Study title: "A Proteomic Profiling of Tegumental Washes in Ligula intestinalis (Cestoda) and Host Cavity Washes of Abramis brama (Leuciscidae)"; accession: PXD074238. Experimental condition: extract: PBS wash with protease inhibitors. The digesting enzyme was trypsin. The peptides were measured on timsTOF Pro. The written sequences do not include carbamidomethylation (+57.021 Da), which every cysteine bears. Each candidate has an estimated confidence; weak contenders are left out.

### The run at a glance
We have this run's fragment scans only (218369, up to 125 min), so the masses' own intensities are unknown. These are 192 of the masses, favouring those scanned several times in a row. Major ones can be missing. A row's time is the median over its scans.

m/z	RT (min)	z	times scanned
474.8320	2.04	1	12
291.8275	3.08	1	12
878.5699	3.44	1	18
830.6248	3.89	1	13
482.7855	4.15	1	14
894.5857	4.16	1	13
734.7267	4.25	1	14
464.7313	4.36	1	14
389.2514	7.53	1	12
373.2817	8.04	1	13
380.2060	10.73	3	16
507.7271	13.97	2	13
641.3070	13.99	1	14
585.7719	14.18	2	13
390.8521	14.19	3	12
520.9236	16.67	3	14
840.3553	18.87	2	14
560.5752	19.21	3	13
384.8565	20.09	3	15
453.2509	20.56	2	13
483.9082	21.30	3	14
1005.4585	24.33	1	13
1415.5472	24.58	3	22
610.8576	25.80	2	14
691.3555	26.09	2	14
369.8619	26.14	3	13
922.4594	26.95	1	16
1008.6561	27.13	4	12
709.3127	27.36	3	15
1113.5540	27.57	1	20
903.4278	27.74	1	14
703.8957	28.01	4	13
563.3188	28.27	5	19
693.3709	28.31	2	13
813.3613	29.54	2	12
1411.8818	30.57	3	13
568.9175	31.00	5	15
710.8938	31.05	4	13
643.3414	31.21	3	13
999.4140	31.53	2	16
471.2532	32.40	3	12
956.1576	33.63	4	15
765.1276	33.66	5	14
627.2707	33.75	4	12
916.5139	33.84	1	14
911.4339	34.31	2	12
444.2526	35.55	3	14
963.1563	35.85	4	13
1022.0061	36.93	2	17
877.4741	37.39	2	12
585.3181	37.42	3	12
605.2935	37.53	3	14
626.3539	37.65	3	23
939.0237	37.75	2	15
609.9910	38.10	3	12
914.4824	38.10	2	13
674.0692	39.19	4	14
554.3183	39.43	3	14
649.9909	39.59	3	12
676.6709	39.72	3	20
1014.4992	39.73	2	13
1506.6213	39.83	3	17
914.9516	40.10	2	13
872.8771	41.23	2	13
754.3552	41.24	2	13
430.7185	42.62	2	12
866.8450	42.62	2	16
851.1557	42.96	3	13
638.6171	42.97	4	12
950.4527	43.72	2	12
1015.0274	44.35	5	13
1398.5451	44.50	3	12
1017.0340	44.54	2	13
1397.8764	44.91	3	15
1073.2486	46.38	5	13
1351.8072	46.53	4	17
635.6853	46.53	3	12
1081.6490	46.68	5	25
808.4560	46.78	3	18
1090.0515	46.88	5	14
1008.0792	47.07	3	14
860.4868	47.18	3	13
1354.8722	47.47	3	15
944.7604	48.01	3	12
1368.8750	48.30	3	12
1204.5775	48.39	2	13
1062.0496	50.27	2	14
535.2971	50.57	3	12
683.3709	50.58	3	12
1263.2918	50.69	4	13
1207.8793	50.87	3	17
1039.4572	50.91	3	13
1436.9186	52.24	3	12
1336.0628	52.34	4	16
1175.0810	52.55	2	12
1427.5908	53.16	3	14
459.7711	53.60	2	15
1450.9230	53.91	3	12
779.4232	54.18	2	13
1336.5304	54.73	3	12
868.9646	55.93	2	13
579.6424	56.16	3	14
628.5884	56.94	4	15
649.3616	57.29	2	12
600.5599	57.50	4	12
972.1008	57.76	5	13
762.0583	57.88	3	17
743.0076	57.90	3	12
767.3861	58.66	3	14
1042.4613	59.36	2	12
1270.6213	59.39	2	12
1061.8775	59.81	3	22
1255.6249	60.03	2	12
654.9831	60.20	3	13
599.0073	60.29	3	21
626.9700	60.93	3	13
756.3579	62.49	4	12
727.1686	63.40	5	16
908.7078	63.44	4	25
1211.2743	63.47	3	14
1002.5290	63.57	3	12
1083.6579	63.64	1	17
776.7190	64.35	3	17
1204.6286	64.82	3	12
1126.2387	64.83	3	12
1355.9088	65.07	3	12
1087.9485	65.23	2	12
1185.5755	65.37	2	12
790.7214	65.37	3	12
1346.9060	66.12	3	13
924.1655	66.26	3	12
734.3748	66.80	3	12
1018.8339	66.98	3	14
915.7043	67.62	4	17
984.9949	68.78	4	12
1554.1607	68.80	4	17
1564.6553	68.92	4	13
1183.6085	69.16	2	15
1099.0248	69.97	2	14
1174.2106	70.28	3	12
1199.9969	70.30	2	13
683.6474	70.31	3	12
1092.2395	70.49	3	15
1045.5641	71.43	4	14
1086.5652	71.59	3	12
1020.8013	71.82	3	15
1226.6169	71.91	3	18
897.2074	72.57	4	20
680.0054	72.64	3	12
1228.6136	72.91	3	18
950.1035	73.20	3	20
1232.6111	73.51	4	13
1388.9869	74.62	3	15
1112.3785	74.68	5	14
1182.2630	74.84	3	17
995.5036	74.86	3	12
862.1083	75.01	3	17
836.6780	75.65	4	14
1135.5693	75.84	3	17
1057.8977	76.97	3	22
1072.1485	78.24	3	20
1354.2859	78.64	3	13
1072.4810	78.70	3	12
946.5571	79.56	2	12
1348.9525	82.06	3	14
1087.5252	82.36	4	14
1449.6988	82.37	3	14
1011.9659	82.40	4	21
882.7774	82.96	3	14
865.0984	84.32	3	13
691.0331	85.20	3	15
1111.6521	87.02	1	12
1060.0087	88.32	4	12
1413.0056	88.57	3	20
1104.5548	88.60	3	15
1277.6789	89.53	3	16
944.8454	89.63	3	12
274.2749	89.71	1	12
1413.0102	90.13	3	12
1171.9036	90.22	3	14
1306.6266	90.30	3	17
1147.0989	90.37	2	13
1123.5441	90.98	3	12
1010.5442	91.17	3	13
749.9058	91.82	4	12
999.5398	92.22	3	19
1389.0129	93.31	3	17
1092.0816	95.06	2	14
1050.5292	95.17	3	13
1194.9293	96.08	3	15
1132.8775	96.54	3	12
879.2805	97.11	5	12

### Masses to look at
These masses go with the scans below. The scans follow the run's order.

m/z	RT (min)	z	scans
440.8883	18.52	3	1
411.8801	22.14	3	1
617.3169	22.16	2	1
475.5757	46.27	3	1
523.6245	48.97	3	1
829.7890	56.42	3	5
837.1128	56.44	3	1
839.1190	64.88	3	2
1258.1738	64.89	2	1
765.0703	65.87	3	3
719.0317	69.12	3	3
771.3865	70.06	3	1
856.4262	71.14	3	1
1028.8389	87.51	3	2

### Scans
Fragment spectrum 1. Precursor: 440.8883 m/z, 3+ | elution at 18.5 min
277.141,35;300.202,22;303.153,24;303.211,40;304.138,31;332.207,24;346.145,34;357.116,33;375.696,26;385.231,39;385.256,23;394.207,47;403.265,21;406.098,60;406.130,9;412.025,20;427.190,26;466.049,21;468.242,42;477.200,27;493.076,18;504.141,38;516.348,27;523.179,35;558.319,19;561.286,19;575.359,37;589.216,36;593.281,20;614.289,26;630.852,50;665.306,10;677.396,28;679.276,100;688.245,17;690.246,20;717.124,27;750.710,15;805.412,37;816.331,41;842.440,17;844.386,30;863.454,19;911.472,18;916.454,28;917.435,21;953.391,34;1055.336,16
Assigned peaks: no ion series assigned
Peptide: unknown

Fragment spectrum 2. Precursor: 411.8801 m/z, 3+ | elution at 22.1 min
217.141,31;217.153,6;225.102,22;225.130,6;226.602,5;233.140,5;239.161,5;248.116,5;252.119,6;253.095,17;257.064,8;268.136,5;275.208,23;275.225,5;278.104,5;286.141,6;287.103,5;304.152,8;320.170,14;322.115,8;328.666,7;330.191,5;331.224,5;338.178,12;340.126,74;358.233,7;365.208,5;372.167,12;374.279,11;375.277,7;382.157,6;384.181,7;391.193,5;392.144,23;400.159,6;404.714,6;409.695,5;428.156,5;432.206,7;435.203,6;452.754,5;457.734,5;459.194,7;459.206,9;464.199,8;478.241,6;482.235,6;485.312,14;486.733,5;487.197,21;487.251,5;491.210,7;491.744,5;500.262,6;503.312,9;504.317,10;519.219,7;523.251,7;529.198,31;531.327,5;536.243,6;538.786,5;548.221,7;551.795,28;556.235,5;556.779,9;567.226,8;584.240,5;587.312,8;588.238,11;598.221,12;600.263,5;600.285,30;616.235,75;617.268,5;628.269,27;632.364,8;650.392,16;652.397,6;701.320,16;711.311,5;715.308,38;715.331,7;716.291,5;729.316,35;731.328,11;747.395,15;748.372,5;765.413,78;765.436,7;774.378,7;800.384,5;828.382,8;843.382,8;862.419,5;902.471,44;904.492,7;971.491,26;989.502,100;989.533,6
Assigned peaks: no ion series assigned
Peptide: unknown

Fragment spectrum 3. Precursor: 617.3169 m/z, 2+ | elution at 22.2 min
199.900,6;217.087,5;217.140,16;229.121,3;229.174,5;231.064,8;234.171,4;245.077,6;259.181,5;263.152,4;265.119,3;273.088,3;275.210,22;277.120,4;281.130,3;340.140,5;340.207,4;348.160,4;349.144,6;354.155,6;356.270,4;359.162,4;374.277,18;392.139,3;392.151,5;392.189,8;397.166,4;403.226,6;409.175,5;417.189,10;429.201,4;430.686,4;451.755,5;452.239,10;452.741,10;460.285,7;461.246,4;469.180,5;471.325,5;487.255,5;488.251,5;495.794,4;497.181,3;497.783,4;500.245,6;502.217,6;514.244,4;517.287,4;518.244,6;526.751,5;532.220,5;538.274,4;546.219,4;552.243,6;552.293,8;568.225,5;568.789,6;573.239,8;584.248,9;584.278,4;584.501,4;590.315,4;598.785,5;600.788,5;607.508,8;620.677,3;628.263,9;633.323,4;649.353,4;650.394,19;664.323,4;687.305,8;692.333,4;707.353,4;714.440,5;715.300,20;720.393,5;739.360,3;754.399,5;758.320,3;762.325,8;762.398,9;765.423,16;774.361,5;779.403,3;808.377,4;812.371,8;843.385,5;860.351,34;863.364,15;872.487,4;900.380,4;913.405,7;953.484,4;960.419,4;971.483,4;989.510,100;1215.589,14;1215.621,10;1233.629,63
Assigned peaks: no ion series assigned
Peptide: unknown

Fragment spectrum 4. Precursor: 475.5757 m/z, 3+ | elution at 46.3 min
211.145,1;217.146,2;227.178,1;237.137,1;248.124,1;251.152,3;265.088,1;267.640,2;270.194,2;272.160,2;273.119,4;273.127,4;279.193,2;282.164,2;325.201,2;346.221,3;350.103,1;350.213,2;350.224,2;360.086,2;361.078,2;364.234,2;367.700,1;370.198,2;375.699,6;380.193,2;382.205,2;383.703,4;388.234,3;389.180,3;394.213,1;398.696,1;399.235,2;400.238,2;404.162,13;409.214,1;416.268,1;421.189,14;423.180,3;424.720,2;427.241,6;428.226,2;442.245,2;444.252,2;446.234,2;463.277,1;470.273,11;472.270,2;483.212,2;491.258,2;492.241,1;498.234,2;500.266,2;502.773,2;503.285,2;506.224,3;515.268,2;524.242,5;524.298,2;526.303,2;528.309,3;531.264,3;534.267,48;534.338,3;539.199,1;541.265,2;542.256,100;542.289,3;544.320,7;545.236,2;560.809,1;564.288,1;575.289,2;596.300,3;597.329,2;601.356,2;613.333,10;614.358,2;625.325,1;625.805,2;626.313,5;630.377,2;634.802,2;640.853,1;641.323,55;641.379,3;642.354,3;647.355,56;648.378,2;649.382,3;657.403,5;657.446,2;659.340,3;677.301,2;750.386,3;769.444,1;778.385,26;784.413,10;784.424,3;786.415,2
Assigned peaks: 421.189: y3 +DMR | 534.267: y4 +I | 267.640: y4++ | 647.355: y5 +I | 367.700: y6++ +S | 424.720: y7++ +N | 778.385: b7 | 404.162: y3-NH3 | 750.386: a7
Peptide: FIQTSNSIIDMR - outside chance

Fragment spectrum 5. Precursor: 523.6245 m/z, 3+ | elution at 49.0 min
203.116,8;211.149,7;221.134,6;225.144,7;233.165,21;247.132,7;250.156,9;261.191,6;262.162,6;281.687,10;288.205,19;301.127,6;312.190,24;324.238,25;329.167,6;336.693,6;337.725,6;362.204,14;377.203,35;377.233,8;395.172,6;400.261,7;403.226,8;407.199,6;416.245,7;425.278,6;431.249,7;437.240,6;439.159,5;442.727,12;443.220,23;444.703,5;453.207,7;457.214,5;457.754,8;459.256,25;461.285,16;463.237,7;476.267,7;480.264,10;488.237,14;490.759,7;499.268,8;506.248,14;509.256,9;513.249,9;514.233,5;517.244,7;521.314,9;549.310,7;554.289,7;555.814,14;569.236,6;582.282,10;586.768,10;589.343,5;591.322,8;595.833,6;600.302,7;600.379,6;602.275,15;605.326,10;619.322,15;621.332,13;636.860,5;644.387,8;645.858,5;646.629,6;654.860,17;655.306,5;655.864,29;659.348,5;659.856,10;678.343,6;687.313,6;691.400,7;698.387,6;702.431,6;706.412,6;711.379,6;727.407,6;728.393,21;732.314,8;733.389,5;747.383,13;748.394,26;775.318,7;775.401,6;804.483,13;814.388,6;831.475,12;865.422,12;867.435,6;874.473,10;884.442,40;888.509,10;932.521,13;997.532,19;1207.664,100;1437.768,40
Assigned peaks: 377.203: y3 +SE[Methyl]K | 506.248: y4 +E | 619.322: y5 +I | 747.383: y6 +Q | 884.442: y7 +H | 442.727: y7++ | 997.532: y8 +L | 499.268: y8++ | 555.814: y9++ +L | 1207.664: y10 +P | 403.226: y10+++ | 654.860: y11++ +T | 728.393: y12++ +F | 362.204: b3 +IFT | 459.256: b4 +P | 488.237: y4-H2O | 867.435: y7-NH3 | 490.759: y8-NH3++ | 595.833: y10-NH3++ | 645.858: y11-H2O++ | 1437.768: y12-H2O | 804.483: b7-H2O | 932.521: b8-H2O | 233.165: a2 | 312.190: int. TPL | 425.278: int. TPLL | 461.285: int. PLLH | 589.343: int. PLLHQ | 702.431: int. PLLHQI
Peptide: IFTPLLHQIESE[Methyl]K - favoured

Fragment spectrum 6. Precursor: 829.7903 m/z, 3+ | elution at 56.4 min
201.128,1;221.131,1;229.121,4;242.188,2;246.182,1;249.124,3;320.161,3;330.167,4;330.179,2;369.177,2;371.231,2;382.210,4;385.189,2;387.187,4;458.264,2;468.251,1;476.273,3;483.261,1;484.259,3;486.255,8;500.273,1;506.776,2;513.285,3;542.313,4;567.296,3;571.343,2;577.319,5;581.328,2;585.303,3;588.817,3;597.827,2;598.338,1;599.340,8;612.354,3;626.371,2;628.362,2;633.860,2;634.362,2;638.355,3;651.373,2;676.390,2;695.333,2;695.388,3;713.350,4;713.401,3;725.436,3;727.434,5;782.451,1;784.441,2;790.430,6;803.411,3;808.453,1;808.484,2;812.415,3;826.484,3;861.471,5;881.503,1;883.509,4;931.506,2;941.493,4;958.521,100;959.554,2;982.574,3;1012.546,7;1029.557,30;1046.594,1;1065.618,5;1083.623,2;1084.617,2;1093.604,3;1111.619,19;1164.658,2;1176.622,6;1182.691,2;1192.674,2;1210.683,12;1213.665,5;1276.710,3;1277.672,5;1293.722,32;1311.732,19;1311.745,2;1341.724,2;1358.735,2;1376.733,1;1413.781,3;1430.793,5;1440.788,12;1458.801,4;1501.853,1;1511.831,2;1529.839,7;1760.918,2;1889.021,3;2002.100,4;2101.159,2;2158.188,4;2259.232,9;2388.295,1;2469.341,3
Assigned peaks: 246.182: y2 +VK | 476.273: y4 +TE | 577.319: y5 +T | 676.390: y6 +V | 790.430: y7 +N | 861.471: y8 +A | 958.521: y9 +P | 1029.557: y10 +A | 1176.622: y11 +F | 588.817: y11++ | 1277.672: y12 +T | 1376.733: y13 +V | 1760.918: y17 | 1889.021: y18 +K | 2002.100: y19 +L | 2101.159: y20 +V | 2158.188: y21 +G | 2259.232: y22 +T | 2388.295: y23 +E | 229.121: b2 +VE | 330.167: b3 +T | 387.187: b4 +G | 486.255: b5 +V | 599.340: b6 +L | 727.434: b7 +K | 881.503: b9 +PG | 1012.546: b10 +M | 506.776: b10++ | 1111.619: b11 +V | 1210.683: b12 +V | 1311.732: b13 +T | 1458.801: b14 +F | 1529.839: b15 +A | 458.264: y4-H2O | 941.493: y9-NH3 | 1358.735: y13-H2O | 369.177: b4-H2O | 468.251: b5-H2O | 581.328: b6-H2O | 1093.604: b11-H2O | 1192.674: b12-H2O | 1293.722: b13-H2O | 1440.788: b14-H2O | 1511.831: b15-H2O | 571.343: a6 | 1083.623: a11 | 1182.691: a12 | 1501.853: a15 | 242.188: int. LK | 249.124: int. TF | 320.161: int. TFA | 371.231: int. TGVL | 382.210: int. PANV | 385.189: int. PGMV | 484.259: int. PGMVV | 585.303: int. PGMVVT | 1084.617: a11 isotope
Peptide: VETGVLKPGMVVTFAPANVTTEVK - secure

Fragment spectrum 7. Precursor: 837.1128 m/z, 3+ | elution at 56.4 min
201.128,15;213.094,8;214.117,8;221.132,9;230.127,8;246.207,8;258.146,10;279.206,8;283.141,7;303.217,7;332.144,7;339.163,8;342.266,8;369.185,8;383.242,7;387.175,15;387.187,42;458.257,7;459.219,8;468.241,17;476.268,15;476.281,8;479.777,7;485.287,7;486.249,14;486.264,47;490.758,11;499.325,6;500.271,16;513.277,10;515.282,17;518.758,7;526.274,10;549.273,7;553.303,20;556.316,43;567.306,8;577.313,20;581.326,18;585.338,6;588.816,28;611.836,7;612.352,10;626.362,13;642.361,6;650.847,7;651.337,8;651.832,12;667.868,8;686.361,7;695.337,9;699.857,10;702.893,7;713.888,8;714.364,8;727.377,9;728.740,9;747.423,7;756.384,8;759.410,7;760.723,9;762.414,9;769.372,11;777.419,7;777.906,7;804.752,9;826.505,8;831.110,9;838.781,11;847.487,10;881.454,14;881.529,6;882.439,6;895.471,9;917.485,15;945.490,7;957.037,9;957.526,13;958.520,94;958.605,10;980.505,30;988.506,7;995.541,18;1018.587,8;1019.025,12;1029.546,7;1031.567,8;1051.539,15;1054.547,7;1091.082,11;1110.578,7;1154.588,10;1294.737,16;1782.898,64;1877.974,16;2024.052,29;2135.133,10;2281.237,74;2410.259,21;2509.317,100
Assigned peaks: no ion series assigned
Peptide: unassigned

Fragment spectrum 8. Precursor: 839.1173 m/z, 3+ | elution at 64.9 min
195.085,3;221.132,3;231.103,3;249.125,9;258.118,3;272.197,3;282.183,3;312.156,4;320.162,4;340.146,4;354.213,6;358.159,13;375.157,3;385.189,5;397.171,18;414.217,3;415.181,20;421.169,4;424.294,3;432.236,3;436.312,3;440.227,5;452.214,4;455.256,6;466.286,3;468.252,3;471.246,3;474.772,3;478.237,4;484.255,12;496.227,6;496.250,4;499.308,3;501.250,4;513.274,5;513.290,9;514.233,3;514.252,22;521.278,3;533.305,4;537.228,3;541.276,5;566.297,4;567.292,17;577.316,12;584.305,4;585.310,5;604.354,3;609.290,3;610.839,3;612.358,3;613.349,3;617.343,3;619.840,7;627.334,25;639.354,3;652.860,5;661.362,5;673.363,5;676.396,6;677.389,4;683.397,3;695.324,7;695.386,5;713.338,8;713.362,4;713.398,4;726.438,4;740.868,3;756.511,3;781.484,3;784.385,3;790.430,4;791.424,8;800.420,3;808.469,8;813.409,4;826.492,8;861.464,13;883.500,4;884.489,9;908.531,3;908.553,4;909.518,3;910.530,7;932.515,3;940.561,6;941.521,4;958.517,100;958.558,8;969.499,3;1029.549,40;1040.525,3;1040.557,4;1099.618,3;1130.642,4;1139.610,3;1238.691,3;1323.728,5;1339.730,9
Relative to scan 6, this peptide measures about 27.98 Da heavier. Recurring here: that scan's y5, y6, y7, y8, y9 and y10. Shifted by that mass: that scan's b6 to 627.334, b11 to 1139.610, b12 to 1238.691, b13 to 1339.730.
Assigned peaks: 577.316: y5 | 676.396: y6 +V | 790.430: y7 +N | 861.464: y8 +A | 958.517: y9 +P | 1029.549: y10 +A | 358.159: b3 +[Formyl]-VET | 415.181: b4 +G | 514.252: b5 +V | 627.334: b6 +L | 909.518: b9 +KPG | 455.256: b9++ | 1040.557: b10 +M | 1139.610: b11 +V | 1238.691: b12 +V | 619.840: b12++ | 1339.730: b13 +T | 471.246: y9-NH3++ | 340.146: b3-H2O | 397.171: b4-H2O | 610.839: b12-H2O++ | 661.362: b13-H2O++ | 249.125: int. TF | 320.162: int. TFA | 385.189: int. PGMV | 414.217: int. KPGM | 484.255: int. PGMVV | 584.305: int. PANVTT | 585.310: int. PGMVVT
Peptide: [Formyl]-VETGVLKPGMVVTFAPANVTTEVK - probable

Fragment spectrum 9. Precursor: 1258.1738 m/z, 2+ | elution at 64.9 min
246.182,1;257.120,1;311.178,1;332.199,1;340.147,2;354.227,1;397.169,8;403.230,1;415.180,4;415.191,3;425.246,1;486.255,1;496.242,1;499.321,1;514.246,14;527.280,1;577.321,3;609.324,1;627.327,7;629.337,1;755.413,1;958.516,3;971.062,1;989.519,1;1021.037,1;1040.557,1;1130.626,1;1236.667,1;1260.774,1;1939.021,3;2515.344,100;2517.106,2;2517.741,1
Assigned peaks: 246.182: y2 +VK | 577.321: y5 +TTE | 958.516: y9 | 415.180: b4 | 514.246: b5 +V | 627.327: b6 +L | 755.413: b7 +K | 1040.557: b10 +PGM | 1939.021: b19 | 340.147: b3-H2O | 397.169: b4-H2O | 496.242: b5-H2O | 609.324: b6-H2O | 486.255: a5 | 2515.344: prec
Peptide: [Formyl]-VETGVLKPGMVVTFAPANVTTEVK - outside chance

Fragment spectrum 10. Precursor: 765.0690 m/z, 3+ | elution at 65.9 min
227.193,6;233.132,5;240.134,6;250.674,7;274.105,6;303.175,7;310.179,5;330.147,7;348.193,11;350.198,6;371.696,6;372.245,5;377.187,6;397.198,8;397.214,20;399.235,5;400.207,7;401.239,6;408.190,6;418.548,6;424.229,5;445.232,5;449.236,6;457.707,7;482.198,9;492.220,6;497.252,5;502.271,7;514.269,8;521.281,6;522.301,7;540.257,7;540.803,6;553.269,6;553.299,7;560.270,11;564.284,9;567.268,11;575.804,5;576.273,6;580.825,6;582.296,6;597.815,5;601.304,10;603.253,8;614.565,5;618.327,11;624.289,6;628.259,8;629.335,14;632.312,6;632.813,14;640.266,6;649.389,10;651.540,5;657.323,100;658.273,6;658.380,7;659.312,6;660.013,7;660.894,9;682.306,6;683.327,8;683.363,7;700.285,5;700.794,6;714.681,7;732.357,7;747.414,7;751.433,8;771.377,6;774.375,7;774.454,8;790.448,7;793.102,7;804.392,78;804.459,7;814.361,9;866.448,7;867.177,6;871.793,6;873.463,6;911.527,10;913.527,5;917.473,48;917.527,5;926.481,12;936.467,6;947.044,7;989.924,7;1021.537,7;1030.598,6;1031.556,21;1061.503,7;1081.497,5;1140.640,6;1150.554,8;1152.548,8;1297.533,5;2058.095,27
Assigned peaks: 310.179: y2 +YK | 397.214: y3 +S | 560.270: y4 +Y | 657.323: y5 +P | 804.392: y6 +F | 917.473: y7 +L | 873.463: y14++ | 348.193: b3 +AYL | 449.236: b4 +T | 1150.554: b10 | 632.312: b11++ +L | 1021.537: y17-NH3++ | 567.268: b10-NH3++ | 408.190: int. FPY
Peptide: AYLTVHSYSQLLLFPYSYK - secure

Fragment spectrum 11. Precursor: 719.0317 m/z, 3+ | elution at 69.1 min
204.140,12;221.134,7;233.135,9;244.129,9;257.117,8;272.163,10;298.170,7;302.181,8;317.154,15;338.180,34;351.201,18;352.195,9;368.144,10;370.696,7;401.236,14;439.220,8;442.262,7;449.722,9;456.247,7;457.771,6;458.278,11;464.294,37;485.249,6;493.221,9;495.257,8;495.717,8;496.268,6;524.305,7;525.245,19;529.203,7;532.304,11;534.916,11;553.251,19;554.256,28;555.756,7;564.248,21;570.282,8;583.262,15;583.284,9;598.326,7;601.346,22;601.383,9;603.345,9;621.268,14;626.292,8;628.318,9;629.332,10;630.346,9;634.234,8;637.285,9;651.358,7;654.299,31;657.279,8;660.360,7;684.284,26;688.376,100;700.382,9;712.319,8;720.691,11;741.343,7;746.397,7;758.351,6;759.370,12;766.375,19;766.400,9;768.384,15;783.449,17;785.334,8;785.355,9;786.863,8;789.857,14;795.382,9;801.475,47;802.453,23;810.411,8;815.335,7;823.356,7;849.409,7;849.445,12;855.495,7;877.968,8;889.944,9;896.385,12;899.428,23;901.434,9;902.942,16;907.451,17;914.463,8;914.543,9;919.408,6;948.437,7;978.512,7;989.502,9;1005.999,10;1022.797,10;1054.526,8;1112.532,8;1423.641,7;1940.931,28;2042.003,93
Assigned peaks: no ion series assigned
Peptide: unassigned

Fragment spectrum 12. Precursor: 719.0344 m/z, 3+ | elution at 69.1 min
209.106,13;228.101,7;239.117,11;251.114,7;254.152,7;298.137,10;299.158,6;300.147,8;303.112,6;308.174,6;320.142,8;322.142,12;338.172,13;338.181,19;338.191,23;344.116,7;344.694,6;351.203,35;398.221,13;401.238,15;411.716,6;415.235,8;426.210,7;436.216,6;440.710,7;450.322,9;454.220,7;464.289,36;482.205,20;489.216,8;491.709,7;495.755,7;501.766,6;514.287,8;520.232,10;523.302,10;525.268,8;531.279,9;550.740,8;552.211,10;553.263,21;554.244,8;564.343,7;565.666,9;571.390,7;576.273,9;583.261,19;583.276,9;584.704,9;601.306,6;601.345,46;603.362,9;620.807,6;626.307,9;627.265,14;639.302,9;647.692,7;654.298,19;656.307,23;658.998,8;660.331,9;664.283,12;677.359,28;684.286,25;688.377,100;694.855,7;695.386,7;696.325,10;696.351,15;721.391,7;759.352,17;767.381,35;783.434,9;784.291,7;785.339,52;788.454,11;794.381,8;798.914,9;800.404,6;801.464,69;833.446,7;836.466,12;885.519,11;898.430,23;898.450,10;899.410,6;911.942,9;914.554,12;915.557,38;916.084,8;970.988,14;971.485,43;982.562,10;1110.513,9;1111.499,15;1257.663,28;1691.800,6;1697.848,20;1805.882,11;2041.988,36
Assigned peaks: no ion series assigned
Peptide: no peptide assigned

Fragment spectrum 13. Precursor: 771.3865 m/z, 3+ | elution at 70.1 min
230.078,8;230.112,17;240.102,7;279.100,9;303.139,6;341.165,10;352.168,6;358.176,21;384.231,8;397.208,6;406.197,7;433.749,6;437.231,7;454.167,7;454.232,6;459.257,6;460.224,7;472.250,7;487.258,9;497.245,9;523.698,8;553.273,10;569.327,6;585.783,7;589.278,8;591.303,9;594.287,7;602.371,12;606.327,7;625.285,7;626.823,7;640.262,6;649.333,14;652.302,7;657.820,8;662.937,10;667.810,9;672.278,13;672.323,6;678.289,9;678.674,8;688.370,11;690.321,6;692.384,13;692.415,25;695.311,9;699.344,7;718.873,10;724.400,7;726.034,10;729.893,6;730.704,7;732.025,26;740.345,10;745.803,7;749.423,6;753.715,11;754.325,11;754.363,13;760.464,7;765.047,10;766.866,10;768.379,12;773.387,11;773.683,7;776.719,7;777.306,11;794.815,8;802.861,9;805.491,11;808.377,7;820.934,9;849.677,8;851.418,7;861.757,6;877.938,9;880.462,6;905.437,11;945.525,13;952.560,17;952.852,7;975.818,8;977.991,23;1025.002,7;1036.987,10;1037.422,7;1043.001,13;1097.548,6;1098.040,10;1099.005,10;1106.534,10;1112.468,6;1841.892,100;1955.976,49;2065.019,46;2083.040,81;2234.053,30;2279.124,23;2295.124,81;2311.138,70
Assigned peaks: 692.415: y5 | 805.491: y6 +L | 952.560: y7 +F | 877.938: y13++ | 1841.892: y14 +S | 977.991: y15++ +L | 2083.040: y16 +Q | 230.112: b2 +TQ | 358.176: b3 +Q | 672.323: b6 +LSN | 754.325: b12++ | 2065.019: y16-H2O | 1097.548: y17-NH3++ | 454.232: b4-NH3 | 672.278: b11-NH3++ | 454.167: int. SNDH | 1098.040: y17-NH3++ isotope
Peptide: TQQLSNDHICYFLYQILR - probable

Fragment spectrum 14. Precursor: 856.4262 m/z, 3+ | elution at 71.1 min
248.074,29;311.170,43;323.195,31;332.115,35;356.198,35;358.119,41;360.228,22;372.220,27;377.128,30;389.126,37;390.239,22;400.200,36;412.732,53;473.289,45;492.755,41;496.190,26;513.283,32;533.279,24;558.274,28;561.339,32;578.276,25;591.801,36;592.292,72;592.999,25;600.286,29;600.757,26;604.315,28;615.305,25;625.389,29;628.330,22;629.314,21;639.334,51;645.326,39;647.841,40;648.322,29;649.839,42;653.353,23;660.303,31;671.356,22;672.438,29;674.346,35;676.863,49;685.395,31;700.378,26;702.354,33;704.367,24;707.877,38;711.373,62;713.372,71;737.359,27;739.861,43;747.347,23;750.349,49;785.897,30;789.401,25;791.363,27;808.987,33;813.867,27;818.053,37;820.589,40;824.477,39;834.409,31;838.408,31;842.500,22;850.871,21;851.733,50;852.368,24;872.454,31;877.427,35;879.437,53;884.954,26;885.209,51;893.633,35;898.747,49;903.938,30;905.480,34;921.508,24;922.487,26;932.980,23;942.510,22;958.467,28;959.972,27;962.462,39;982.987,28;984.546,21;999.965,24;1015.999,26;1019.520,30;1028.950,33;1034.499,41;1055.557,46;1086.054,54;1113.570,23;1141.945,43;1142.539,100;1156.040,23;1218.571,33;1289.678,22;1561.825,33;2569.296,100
Assigned peaks: 1142.539: y10 | 628.330: y11++ +I | 711.373: b6 | 356.198: b6++ | 824.477: b7 +L | 412.732: b7++ | 492.755: b8++ +C | 600.286: b11++ +GAS | 713.372: b13++ +LI | 922.487: y8-H2O | 647.841: b12-H2O++ | 648.322: b12-NH3++ | 704.367: b13-H2O++ | 1019.520: b18-H2O++
Peptide: RSPQELLCGASLISDEWILTAAH - outside chance

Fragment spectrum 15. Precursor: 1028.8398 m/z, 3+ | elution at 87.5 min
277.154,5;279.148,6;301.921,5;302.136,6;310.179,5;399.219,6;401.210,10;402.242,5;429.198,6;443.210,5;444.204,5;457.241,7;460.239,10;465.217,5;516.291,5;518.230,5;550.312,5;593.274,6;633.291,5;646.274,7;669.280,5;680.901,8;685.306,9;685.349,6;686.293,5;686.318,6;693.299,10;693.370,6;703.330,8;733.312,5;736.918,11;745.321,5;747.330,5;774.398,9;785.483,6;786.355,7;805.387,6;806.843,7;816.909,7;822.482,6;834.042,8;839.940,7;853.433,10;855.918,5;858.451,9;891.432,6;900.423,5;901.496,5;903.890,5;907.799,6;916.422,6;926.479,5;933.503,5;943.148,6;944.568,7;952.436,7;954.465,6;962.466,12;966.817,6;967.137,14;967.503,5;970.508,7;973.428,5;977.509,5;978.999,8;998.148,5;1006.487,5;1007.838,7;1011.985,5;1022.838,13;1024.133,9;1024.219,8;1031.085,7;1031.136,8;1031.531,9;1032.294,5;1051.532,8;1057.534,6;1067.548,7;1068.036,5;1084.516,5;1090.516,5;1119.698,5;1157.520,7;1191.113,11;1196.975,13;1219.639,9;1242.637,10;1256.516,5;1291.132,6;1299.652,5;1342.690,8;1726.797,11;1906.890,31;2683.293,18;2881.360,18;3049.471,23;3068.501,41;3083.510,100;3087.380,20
Assigned peaks: 891.432: y8 | 1157.520: y10 +HE | 1906.890: y17 | 1191.113: y21++ | 2683.293: y24 +SNT | 302.136: b3 +SVD | 401.210: b4 +V | 703.330: b7 +SNT | 685.306: b7-H2O | 686.293: b7-NH3 | 786.355: b8-H2O | 1022.838: prec-NH3+++ | 3083.510: prec
Peptide: SVDVSNTTFLLMAASIYLHEMNTDAALR at M+1 - uncertain

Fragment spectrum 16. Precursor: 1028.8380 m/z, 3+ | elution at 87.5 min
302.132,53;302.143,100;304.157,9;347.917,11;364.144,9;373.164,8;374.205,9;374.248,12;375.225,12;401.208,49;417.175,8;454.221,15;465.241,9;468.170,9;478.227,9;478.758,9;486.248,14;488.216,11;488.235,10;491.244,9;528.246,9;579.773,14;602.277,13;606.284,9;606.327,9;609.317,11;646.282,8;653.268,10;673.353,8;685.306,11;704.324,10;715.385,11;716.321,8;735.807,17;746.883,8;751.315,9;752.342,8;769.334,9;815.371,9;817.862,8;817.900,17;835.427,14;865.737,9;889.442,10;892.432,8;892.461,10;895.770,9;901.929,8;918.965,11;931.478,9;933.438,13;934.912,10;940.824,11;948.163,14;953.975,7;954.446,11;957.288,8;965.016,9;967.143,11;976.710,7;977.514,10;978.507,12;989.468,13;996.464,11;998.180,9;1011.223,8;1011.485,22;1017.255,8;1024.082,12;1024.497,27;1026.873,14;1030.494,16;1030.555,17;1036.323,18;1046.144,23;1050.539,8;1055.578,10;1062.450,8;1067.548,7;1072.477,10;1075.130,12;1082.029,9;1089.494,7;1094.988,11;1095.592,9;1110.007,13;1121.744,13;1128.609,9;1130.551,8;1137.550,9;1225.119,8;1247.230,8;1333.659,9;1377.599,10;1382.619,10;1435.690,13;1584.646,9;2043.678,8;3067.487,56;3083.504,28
Assigned peaks: 892.432: y8 | 579.773: y10++ +HE | 817.900: y14++ | 954.446: y17++ +MAA | 1067.548: y19++ +LL | 302.132: b3 +SVD | 401.208: b4 +V | 488.235: b5 +S | 602.277: b6 +N | 1333.659: y24-H2O++ | 685.306: b7-H2O | 933.438: b9-H2O
Peptide: SVDVSNTTFLLMAASIYLHEMN[Deamidated]TDAALR - favoured

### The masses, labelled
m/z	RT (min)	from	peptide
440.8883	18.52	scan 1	unassigned
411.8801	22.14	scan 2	unassigned
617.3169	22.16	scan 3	unassigned
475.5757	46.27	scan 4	FIQTSNSIIDMR (only a guess)
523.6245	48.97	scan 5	IFTPLLHQIESE[Methyl]K (uncertain)
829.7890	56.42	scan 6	VETGVLKPGMVVTFAPANVTTEVK
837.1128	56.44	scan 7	unassigned
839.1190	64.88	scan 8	[Formyl]-VETGVLKPGMVVTFAPANVTTEVK
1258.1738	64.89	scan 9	[Formyl]-VETGVLKPGMVVTFAPANVTTEVK (only a guess)
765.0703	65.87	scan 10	AYLTVHSYSQLLLFPYSYK
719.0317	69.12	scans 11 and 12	unassigned
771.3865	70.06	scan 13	TQQLSNDHICYFLYQILR
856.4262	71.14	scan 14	RSPQELLCGASLISDEWILTAAH (only a guess)
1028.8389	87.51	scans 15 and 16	SVDVSNTTFLLMAASIYLHEMN[Deamidated]TDAALR (uncertain)